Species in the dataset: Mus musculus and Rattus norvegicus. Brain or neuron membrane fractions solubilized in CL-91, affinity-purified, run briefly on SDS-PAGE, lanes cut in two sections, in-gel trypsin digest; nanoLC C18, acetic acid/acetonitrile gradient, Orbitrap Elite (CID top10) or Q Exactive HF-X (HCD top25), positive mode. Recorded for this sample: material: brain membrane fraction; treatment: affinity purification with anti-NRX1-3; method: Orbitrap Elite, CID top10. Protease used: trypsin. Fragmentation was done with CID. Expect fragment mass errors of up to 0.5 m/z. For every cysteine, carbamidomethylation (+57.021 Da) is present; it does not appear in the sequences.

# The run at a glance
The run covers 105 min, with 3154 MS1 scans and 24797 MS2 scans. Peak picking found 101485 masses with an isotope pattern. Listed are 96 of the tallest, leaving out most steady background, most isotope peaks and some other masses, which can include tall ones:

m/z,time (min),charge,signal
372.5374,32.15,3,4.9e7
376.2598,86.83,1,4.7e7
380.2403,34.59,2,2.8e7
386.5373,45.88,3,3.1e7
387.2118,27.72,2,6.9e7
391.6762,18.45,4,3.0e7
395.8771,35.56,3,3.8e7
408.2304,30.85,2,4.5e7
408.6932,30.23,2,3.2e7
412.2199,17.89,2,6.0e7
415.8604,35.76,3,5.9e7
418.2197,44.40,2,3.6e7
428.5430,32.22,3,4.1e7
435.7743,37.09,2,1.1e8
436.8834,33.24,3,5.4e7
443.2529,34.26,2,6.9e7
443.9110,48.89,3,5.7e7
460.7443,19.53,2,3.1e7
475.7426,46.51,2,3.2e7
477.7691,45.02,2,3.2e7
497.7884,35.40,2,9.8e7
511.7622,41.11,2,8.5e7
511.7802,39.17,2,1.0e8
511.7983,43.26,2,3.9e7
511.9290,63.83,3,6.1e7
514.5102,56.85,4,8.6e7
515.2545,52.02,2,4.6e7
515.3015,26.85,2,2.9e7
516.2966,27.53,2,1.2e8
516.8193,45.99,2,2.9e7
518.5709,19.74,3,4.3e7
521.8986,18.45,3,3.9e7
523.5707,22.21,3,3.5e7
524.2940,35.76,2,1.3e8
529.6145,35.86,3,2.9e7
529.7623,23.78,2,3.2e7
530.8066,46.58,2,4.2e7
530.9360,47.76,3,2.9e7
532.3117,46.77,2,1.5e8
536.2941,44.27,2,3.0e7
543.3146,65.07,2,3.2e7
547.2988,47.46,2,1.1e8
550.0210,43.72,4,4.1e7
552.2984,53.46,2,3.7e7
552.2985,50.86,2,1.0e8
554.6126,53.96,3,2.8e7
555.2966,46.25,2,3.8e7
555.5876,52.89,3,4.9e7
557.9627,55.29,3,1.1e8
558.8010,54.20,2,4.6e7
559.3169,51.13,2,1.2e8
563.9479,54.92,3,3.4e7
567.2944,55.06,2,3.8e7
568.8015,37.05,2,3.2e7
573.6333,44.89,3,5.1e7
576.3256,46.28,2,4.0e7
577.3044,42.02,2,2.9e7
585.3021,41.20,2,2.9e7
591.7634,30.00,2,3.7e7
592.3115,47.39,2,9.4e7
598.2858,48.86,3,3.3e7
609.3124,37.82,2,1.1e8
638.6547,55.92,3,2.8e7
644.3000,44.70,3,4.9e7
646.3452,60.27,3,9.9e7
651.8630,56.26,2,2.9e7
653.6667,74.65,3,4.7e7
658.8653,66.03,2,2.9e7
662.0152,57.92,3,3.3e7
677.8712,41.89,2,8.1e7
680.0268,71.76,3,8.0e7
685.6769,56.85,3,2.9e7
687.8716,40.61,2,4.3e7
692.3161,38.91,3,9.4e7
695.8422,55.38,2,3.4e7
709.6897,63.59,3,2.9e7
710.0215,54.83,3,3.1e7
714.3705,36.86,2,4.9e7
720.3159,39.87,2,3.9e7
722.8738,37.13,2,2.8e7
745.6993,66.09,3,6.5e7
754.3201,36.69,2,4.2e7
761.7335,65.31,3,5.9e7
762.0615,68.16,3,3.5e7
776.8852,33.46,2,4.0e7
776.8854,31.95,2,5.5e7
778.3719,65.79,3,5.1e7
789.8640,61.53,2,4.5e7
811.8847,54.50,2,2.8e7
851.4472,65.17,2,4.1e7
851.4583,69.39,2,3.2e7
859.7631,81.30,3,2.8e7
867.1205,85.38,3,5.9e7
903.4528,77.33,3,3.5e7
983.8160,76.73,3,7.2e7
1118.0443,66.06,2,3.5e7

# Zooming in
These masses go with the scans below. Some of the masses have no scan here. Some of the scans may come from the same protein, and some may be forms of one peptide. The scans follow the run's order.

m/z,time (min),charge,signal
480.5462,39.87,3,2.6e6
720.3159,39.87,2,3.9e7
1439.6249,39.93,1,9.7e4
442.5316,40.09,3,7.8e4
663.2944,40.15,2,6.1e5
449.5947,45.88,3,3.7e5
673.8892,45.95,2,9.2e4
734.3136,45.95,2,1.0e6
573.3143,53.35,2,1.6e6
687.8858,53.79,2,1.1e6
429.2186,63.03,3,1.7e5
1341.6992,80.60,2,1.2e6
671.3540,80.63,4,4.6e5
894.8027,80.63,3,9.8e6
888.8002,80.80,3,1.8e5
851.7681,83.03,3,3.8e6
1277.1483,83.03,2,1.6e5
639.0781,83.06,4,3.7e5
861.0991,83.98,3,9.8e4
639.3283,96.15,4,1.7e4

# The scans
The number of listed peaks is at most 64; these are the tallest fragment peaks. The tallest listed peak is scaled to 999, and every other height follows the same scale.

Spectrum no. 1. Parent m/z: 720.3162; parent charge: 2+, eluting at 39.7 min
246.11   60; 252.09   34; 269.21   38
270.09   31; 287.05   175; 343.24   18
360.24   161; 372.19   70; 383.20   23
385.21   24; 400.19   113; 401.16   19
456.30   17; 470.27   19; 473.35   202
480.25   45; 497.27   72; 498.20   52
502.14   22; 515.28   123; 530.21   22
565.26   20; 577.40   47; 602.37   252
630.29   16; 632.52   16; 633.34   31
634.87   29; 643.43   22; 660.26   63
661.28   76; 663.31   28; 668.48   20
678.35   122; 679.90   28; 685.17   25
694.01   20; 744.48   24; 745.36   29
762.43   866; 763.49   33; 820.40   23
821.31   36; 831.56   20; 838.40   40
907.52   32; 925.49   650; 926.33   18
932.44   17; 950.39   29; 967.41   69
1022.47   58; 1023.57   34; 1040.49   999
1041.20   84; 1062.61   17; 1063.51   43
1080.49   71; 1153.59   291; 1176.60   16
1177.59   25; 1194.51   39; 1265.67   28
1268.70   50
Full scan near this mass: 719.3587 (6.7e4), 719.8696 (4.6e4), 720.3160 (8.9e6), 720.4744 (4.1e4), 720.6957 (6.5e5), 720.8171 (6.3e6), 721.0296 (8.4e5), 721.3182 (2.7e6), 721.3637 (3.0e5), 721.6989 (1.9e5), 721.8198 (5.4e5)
Likeliest peptide: NGDIDYCELNAR
Reliability: high
Other possibilities: -
From: Neurexin-1 (Nrxn1, Q9CS84)
What each peak is: 1040.49 (y8) | 762.43 (y6) | 925.49 (y7) | 1153.59 (y9) | 602.37 (y5) | 473.35 (y4) | 287.05 (b3) | 360.24 (y3) | 515.28 (b5) | 678.35 (b6) | 400.19 (b4) | 661.28 (b6-NH3) | 497.27 (b5-H2O) | 1080.49 (b9) | 372.19 (a4) | 967.41 (b8) | 660.26 (b6-H2O) | 246.11 (y2) | 1022.47 (y8-H2O) | 1268.70 (y10) | 577.40 (y9 2+) | 1063.51 (b9-NH3) | 838.40 (b7) | 1194.51 (b10) | 269.21 (b3-H2O) | 821.31 (b7-NH3) | 763.49 (y6 M+1) | 907.52 (y7-H2O) | 745.36 (y6-NH3) | 634.87 (y10 2+) | 950.39 (b8-NH3) | 663.31 (y11 2+) | 1265.67 (b11) | 1177.59 (b10-NH3) | 744.48 (y6-H2O) | 383.20 (b4-NH3) | 820.40 (b7-H2O) | 401.16 (b4 M+1) | 926.33 (y7 M+1) | 343.24 (y3-NH3)

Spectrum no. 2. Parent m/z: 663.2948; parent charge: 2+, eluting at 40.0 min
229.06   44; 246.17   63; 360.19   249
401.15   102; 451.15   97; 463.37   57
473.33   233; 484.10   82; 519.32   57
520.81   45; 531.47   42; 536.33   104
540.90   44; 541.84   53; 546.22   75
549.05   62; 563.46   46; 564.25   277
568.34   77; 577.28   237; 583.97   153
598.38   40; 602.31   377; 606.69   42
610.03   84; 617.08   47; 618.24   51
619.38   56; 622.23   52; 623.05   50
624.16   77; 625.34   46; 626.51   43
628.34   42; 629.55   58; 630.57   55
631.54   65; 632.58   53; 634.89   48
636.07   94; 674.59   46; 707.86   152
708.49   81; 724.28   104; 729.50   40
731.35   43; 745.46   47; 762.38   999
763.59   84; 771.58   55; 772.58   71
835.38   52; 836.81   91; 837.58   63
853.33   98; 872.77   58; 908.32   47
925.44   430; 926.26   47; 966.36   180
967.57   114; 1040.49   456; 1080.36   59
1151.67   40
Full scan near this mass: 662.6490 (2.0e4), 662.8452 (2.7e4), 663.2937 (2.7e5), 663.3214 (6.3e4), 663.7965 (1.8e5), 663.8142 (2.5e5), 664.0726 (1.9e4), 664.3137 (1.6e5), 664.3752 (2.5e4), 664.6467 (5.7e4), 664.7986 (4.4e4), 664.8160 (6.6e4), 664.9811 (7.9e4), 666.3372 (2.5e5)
Against scan 1, the neutral mass is about 114.04 Da lighter. Shared peaks include that scan's y3, y4, y5, y6, y7, y8, y9 2+ and y10 2+. Shifted by that mass: that scan's b5 to 401.15 (b4 here), b6 to 564.25 (b5 here), b7 to 724.28 (b6 here), b8 to 853.33 (b7 here), b9 to 966.36 (b8 here).
Likeliest peptide: GDIDYCELNAR
Reliability: high
Other possibilities: -
From: Neurexin-1 (Nrxn1, Q9CS84)
What each peak is: 762.38 (y6) | 1040.49 (y8) | 925.44 (y7) | 602.31 (y5) | 564.25 (b5) | 360.19 (y3) | 577.28 (y9 2+) | 473.33 (y4) | 966.36 (b8) | 724.28 (b6) | 401.15 (b4) | 853.33 (b7) | 546.22 (b5-H2O) | 246.17 (y2) | 1080.36 (b9) | 463.37 (y7 2+) | 835.38 (b7-H2O) | 634.89 (y10 2+) | 926.26 (y7 M+1) | 908.32 (y7-NH3) | 520.81 (y8 2+) | 229.06 (y2-NH3)

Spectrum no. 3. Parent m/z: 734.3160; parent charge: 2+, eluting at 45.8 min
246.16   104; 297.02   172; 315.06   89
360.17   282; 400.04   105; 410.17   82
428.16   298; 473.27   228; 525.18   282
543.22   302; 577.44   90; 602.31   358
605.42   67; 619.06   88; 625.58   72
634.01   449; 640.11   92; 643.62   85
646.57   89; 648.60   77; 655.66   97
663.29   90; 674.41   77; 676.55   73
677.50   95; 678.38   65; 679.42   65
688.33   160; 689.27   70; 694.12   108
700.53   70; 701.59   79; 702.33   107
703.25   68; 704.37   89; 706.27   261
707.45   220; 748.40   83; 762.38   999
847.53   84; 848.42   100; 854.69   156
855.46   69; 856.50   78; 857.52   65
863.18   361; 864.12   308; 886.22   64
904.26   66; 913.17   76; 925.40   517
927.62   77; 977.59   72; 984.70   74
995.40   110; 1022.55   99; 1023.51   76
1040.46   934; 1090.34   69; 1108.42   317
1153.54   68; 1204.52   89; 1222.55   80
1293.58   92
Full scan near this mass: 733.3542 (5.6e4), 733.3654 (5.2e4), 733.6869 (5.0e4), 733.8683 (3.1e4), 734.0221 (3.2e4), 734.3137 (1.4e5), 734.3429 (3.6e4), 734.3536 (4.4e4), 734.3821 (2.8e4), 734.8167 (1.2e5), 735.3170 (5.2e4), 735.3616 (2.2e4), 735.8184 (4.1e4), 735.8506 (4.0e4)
Relative to scan 1, the neutral mass is about 28.00 Da heavier. Shared peaks include that scan's y4, y5, y6, y7, y8, y9, y9 2+ and y11 2+. Shifted by that mass: that scan's b3 to 315.06, b4 to 428.16, b5 to 543.22, b6 to 706.27, b8 to 995.40.
Likeliest peptide: (+27.99)-NGDIDYCELNAR
Reliability: fairly high
Other possibilities: -
From: Neurexin-1 (Nrxn1, Q9CS84)
What each peak is: 762.38 (y6) | 1040.46 (y8) | 925.40 (y7) | 602.31 (y5) | 1108.42 (b9) | 543.22 (b5) | 428.16 (b4) | 525.18 (b5-H2O) | 360.17 (y3) | 706.27 (b6) | 473.27 (y4) | 297.02 (b3-H2O) | 688.33 (b6-H2O) | 995.40 (b8) | 246.16 (y2) | 1293.58 (b11) | 663.29 (y11 2+) | 577.44 (y9 2+) | 1204.52 (b10-H2O) | 315.06 (b3) | 410.17 (b4-H2O) | 1222.55 (b10) | 1090.34 (b9-H2O) | 1153.54 (y9)

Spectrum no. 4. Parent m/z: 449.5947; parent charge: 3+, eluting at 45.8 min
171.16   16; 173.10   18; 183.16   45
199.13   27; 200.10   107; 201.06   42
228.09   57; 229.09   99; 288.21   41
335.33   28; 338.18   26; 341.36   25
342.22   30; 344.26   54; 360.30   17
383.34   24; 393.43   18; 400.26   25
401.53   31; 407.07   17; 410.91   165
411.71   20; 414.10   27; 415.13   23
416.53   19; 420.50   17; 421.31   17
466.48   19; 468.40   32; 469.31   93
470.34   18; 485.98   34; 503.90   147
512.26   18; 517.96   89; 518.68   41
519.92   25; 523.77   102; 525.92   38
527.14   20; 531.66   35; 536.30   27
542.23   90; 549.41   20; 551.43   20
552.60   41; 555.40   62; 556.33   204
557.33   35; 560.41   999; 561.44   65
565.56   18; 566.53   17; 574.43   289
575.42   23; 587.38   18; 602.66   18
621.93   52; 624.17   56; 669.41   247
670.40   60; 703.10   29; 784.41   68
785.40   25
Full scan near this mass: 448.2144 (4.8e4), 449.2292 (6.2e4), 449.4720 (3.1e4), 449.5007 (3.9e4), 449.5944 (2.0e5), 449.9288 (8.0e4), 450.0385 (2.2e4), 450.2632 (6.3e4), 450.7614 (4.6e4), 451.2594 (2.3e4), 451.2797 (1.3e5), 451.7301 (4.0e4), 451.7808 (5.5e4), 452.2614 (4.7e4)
Likeliest peptide: NIIADPVTFKTK
Reliability: high
Other possibilities: -
From: Neurexin-1 (Nrxn1, Q9CS84) (or a close relative)
What each peak is: 560.41 (y10 2+) | 410.91 (y7 2+) | 503.90 (y9 2+) | 200.10 (a2) | 228.09 (b2) | 468.40 (y8 2+)

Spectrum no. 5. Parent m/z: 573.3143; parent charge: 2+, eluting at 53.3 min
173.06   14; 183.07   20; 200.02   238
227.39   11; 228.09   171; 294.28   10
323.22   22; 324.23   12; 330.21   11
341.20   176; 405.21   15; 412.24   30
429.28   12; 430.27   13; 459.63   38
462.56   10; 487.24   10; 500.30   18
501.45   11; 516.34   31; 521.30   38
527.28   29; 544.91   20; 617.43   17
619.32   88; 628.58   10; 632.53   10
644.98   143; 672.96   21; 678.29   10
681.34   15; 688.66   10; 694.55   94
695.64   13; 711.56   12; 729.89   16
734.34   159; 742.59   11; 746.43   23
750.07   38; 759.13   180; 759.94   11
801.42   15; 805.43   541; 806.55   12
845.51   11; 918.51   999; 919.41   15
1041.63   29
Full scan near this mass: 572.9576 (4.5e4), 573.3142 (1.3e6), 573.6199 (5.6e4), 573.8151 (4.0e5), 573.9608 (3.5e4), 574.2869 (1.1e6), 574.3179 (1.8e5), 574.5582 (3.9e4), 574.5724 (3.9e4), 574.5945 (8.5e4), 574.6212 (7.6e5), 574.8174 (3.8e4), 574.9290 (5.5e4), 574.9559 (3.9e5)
Likeliest peptide: NIIADPVT(+27.99)FK
Reliability: fairly high
Other possibilities: -
From: Neurexin-1 (Nrxn1, Q9CS84) (or a close relative)
What each peak is: 918.51 (y8) | 805.43 (y7) | 200.02 (a2) | 341.20 (b3) | 228.09 (b2) | 734.34 (y6) | 619.32 (y5) | 459.63 (y8 2+) | 516.34 (y9 2+) | 412.24 (b4) | 527.28 (b5) | 323.22 (b3-H2O) | 919.41 (y8 M+1) | 806.55 (y7 M+1)

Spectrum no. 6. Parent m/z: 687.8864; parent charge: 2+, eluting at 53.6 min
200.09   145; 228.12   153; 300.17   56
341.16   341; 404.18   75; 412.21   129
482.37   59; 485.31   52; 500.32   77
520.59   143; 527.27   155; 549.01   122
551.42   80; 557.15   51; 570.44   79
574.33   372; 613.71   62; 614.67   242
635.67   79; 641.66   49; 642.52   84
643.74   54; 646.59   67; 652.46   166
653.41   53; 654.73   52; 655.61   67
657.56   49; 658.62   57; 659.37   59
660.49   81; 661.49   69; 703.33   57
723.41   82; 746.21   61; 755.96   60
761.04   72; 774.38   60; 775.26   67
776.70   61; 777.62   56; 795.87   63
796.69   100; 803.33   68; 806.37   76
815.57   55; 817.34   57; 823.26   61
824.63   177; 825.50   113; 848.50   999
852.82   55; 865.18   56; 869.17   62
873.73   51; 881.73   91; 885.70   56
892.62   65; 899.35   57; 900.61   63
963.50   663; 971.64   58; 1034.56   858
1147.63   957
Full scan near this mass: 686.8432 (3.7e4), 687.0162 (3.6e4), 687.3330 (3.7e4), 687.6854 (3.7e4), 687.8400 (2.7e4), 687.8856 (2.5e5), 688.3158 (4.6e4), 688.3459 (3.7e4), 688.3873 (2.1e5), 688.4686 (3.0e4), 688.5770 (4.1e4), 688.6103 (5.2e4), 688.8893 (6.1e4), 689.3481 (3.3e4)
Likeliest peptide: NIIADPVTFK(+27.99)TK
Reliability: low
Other possibilities: NIIADPVTFKT(+27.99)K (low)
From: Neurexin-1 (Nrxn1, Q9CS84) (or a close relative)
What each peak is, assuming the first: 848.50 (y7) | 1147.63 (y10) | 1034.56 (y9) | 963.50 (y8) | 574.33 (y10 2+) | 341.16 (b3) | 824.63 (b8) | 652.46 (y5) | 527.27 (b5) | 228.12 (b2) | 200.09 (a2) | 412.21 (b4) | 825.50 (b8 M+1) | 723.41 (b7) | 551.42 (y4) | 806.37 (b8-H2O) | 404.18 (y3) | 482.37 (y8 2+) | 971.64 (b9) | 653.41 (y5 M+1)

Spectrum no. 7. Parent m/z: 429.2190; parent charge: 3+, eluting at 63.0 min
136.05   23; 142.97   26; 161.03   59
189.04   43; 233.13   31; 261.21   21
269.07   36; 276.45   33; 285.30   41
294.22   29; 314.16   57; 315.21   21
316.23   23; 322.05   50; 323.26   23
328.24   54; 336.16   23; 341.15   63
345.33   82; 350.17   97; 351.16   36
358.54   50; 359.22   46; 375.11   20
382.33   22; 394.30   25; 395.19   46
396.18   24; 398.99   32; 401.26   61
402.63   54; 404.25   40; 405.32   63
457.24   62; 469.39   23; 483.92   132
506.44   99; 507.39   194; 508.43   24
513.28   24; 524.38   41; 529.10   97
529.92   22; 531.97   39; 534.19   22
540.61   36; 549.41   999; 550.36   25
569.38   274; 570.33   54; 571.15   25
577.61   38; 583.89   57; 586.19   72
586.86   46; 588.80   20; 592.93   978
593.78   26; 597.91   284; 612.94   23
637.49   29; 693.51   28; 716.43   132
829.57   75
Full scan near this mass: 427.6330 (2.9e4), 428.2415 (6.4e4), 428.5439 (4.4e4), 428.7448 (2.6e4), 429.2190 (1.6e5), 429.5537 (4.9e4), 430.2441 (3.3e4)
Likeliest peptide: TSMHLFFQFK
Reliability: high
Other possibilities: -
From: Neurexin-1 (Nrxn1, Q9CS84) (or a close relative)
What each peak is: 549.41 (y8 2+) | 592.93 (y9 2+) | 569.38 (y4) | 716.43 (y5) | 483.92 (y7 2+) | 350.17 (b6-H2O 2+ or y5-NH3 2+) | 829.57 (y6) | 457.24 (b4) | 189.04 (b2) | 404.25 (y3-H2O) | 294.22 (y2)

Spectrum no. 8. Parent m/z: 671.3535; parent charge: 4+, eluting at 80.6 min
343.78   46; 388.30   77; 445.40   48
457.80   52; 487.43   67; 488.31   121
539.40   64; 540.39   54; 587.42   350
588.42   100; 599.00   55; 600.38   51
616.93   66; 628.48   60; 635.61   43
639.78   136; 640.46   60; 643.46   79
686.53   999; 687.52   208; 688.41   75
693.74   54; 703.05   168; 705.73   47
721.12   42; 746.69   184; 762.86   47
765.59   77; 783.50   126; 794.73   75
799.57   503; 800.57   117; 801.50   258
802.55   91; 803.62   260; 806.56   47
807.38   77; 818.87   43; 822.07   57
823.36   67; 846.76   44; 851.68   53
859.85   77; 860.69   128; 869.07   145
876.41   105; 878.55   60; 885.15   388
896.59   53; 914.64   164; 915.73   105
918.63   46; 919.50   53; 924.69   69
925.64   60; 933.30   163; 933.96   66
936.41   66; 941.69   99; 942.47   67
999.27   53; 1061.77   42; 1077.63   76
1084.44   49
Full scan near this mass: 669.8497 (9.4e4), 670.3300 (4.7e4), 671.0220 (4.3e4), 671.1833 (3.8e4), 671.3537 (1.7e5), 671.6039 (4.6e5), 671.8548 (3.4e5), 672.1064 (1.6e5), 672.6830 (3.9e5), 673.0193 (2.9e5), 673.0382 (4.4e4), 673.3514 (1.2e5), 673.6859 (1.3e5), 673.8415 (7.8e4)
Likeliest peptide: TTSLDGLILYNSGDGNDFIVVELVK
Reliability: high
Other possibilities: -
From: Neurexin-1 (Nrxn1, Q9CS84)
What each peak is: 686.53 (y6) | 799.57 (y7) | 885.15 (y16 2+) | 587.42 (y5) | 803.62 (y15 2+) | 801.50 (b8) | 687.52 (y6 M+1) | 746.69 (y14 2+) | 703.05 (y13 2+) | 914.64 (b9) | 869.07 (b17 2+) | 639.78 (b12 2+) | 783.50 (b8-H2O) | 488.31 (y4) | 800.57 (y7 M+1) | 915.73 (b9 M+1) | 588.42 (y5 M+1) | 941.69 (y17 2+) | 802.55 (b8 M+1) | 1077.63 (b10) | 616.93 (y11 2+) | 896.59 (b9-H2O) | 343.78 (y6 2+) | 1061.77 (y9)

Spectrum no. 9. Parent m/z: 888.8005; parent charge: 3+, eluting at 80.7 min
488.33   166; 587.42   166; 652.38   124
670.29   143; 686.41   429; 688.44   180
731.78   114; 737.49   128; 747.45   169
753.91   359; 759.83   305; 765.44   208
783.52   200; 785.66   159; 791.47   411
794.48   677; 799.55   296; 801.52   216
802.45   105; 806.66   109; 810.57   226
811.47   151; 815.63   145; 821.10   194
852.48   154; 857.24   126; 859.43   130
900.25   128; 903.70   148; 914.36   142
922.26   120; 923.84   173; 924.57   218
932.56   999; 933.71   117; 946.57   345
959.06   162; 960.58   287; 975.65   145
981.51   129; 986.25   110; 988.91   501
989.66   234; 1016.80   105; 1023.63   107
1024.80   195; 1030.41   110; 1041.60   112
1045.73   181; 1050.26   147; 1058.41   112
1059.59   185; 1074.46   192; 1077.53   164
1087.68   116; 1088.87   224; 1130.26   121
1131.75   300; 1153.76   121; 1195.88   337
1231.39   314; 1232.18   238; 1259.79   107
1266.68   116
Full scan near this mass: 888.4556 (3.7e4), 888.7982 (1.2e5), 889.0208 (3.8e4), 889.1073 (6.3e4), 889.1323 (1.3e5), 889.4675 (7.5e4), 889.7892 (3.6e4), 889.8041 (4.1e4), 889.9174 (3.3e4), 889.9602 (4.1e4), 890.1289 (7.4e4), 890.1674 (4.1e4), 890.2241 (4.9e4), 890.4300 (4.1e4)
Likeliest peptide: TTSLDGLILYNSGD(-18.01)GNDFIVVELVK
Reliability: very low
Other possibilities: TTSLDGLILYNS(-18.01)GDGNDFIVVELVK (very low); TTSLDGLILYNSGDGND(-18.01)FIVVELVK (very low)
From: Neurexin-1 (Nrxn1, Q9CS84)
What each peak is, assuming the first: 932.56 (y17 2+) | 794.48 (y15 2+) | 988.91 (y18 2+) | 686.41 (y6) | 946.57 (y8) | 1231.39 (y23 2+) | 1131.75 (y21 2+) | 799.55 (y7) | 801.52 (b8) | 783.52 (b8-H2O) | 1074.46 (y20 2+) | 1059.59 (b10-H2O) | 1045.73 (y19 2+) | 688.44 (b7) | 488.33 (y4) | 587.42 (y5) | 1077.53 (b10) | 670.29 (b7-H2O) | 737.49 (y14 2+) | 1153.76 (b22 2+) | 1259.79 (b24 2+)

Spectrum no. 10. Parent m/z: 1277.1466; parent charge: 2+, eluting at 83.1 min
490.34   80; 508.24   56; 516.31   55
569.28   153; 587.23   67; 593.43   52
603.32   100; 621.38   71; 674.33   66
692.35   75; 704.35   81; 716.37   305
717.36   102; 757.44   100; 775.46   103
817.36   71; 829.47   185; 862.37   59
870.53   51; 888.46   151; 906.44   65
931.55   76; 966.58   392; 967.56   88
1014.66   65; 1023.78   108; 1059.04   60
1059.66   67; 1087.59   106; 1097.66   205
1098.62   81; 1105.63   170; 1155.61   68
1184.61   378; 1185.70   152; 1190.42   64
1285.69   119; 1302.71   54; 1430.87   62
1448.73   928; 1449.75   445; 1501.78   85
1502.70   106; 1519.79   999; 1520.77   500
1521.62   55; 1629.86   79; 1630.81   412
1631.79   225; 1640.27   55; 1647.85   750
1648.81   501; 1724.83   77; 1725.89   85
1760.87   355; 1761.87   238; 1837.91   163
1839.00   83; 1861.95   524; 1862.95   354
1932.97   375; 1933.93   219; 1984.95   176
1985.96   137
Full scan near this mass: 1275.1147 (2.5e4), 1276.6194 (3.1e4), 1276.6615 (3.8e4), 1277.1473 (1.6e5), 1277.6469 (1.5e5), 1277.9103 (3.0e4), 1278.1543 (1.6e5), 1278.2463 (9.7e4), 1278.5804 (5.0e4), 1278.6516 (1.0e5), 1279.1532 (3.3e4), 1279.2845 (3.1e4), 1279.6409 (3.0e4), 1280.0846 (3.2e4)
Compared with scan 7, this peptide measures about 1267.64 Da heavier. The peaks in common include that scan's y4, y5 and y6. Moved by the same mass: that scan's b4 to 1724.83 (b16 here).
Likeliest peptide: SSYVALATLQAYTSMHLFFQFK
Reliability: high
Other possibilities: -
From: Neurexin-1 (Nrxn1, Q9CS84)
What each peak is: 1519.79 (y12) | 1448.73 (y11) | 1647.85 (y13) | 1861.95 (y15) | 1648.81 (y13 M+1) | 1520.77 (y12 M+1) | 1449.75 (y11 M+1) | 1630.81 (y13-NH3) | 966.58 (y7) | 1184.61 (y9) | 1932.97 (y16) | 1760.87 (y14) | 1862.95 (y15 M+1) | 716.37 (y5) | 1761.87 (y14 M+1) | 1631.79 (y13-NH3 M+1) | 1933.93 (y16 M+1) | 1097.66 (y8) | 829.47 (y6) | 1984.95 (b18) | 1105.63 (b11) | 1837.91 (b17) | 569.28 (y4) | 1185.70 (y9 M+1) | 888.46 (b9-H2O) | 1985.96 (b18 M+1) | 1285.69 (y10) | 1023.78 (y17 2+) | 1502.70 (y12-NH3) | 1087.59 (b11-H2O) | 775.46 (b8-H2O) | 717.36 (y5 M+1) | 603.32 (b6-H2O) | 967.56 (y7 M+1) | 1501.78 (y12-H2O) | 1725.89 (b16 M+1) | 1839.00 (b17 M+1) | 1098.62 (y8 M+1) | 490.34 (b5-H2O) | 1629.86 (y13-H2O) | 1724.83 (b16) | 931.55 (y15 2+) | 692.35 (b7) | 621.38 (b6) | 674.33 (b7-H2O) | 906.44 (b9) | 1014.66 (y17-H2O 2+) | 1190.42 (y20 2+) | 1059.04 (y18 2+) | 508.24 (b5) | 593.43 (a6)

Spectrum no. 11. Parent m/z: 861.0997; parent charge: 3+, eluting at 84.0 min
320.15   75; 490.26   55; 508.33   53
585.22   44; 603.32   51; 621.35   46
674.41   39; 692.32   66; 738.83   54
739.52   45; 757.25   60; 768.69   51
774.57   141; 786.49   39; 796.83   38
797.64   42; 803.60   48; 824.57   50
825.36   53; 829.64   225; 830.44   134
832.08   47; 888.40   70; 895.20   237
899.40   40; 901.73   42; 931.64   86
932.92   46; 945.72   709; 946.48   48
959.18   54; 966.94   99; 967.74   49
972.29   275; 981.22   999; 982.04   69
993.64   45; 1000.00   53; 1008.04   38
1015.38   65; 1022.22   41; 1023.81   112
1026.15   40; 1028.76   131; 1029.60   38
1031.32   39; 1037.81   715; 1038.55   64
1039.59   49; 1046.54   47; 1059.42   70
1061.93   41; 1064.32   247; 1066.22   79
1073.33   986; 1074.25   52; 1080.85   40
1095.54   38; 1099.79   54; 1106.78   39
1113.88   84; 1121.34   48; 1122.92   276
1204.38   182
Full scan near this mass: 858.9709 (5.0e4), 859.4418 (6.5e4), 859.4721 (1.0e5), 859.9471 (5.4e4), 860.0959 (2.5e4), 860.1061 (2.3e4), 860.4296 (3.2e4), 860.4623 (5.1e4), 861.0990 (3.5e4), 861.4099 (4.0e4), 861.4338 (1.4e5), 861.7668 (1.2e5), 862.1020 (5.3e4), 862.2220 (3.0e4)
Compared with scan 10, the neutral mass is about 28.00 Da heavier. Shared peaks include scan 10's b5, b6, y6 and y7. Shifted by that mass, divided by the ion's charge: scan 10's y15 2+ to 945.72, y17 2+ to 1037.81, y18 2+ to 1073.33, y20 2+ to 1204.38.
Likeliest peptide: SSYVALATLQAYTS(+27.99)MHLFFQFK
Reliability: low
Other possibilities: SSYVALATLQAYT(+27.99)SMHLFFQFK (very low)
From: Neurexin-1 (Nrxn1, Q9CS84)
What each peak is, assuming the first: 981.22 (y16 2+) | 1073.33 (y18 2+) | 1037.81 (y17 2+) | 945.72 (y15 2+) | 1122.92 (y19 2+) | 972.29 (y16-H2O 2+) | 1064.32 (y18-H2O 2+) | 895.20 (y14 2+) | 829.64 (y6) | 1204.38 (y20 2+) | 774.57 (y12 2+) | 1028.76 (y17-H2O 2+) | 966.94 (y7) | 1113.88 (y19-H2O 2+) | 508.33 (b5) | 967.74 (y7 M+1) | 621.35 (b6)

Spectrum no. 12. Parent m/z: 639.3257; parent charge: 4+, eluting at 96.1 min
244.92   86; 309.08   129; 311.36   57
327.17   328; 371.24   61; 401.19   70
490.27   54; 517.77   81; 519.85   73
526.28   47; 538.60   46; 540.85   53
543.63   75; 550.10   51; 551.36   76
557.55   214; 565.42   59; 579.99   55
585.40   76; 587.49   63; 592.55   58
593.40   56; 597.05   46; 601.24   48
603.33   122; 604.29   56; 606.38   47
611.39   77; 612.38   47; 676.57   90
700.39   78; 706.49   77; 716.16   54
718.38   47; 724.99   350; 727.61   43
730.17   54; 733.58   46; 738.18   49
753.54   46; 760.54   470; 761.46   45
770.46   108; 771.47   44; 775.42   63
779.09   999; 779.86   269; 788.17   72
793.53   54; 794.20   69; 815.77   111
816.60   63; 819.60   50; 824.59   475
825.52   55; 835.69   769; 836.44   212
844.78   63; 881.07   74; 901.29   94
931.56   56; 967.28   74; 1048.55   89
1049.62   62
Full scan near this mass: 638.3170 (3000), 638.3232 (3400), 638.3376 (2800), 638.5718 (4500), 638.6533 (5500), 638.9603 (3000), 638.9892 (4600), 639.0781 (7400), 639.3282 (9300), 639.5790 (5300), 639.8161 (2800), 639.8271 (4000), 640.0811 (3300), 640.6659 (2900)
Likeliest peptide: SSYVALATLQAYTSMHLFFQFK via the M+1 peak
Reliability: medium
Other possibilities: -
From: Neurexin-1 (Nrxn1, Q9CS84), if the peptide is right
What each peak is: 824.59 (y13 2+) | 760.54 (y12 2+) | 724.99 (y11 2+) | 603.33 (b6-H2O) | 815.77 (y13-H2O 2+ or y13-NH3 2+) | 676.57 (b13-H2O 2+) | 517.77 (b10 2+) | 881.07 (y14 2+) | 775.42 (b8-H2O) | 931.56 (y15 2+) | 604.29 (b6-H2O M+1) | 490.27 (b5-H2O) | 793.53 (b8)

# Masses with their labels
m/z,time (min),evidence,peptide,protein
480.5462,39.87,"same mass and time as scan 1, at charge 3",NGDIDYCELNAR,Nrxn1
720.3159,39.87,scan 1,NGDIDYCELNAR,Nrxn1
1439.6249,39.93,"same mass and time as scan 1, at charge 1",NGDIDYCELNAR,Nrxn1
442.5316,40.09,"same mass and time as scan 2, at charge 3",GDIDYCELNAR,Nrxn1
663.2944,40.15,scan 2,GDIDYCELNAR,Nrxn1
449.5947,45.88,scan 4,NIIADPVTFKTK,Nrxn1 (or a close relative)
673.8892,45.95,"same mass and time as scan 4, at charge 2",NIIADPVTFKTK,Nrxn1 (or a close relative)
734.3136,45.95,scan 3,(+27.99)-NGDIDYCELNAR,Nrxn1
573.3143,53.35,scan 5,NIIADPVT(+27.99)FK,Nrxn1 (or a close relative)
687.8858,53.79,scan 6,NIIADPVTFK(+27.99)TK (site uncertain),Nrxn1 (or a close relative)
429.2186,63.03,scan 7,TSMHLFFQFK,Nrxn1 (or a close relative)
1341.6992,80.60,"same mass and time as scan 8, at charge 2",TTSLDGLILYNSGDGNDFIVVELVK,Nrxn1
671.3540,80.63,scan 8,TTSLDGLILYNSGDGNDFIVVELVK,Nrxn1
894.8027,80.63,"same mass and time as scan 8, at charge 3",TTSLDGLILYNSGDGNDFIVVELVK,Nrxn1
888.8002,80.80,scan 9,TTSLDGLILYNSGD(-18.01)GNDFIVVELVK (site uncertain),Nrxn1
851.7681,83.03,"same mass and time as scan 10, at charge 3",SSYVALATLQAYTSMHLFFQFK,Nrxn1
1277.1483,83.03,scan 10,SSYVALATLQAYTSMHLFFQFK,Nrxn1
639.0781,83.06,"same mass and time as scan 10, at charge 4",SSYVALATLQAYTSMHLFFQFK,Nrxn1
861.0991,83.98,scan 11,SSYVALATLQAYTS(+27.99)MHLFFQFK (site uncertain),Nrxn1
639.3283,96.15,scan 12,SSYVALATLQAYTSMHLFFQFK via the M+1 peak (uncertain),"Nrxn1, if the peptide is right"

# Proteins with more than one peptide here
- Scans 1, 2, 3, 4, 5, 6, 7, 8, 9, 10 and 11: 7 peptides of Neurexin-1 (Nrxn1, Q9CS84). These scans cover residues 892-903 and 908-966 of its 1514 residues. 3 of the peptides could also come from a close relative. Scan 12 may belong here too.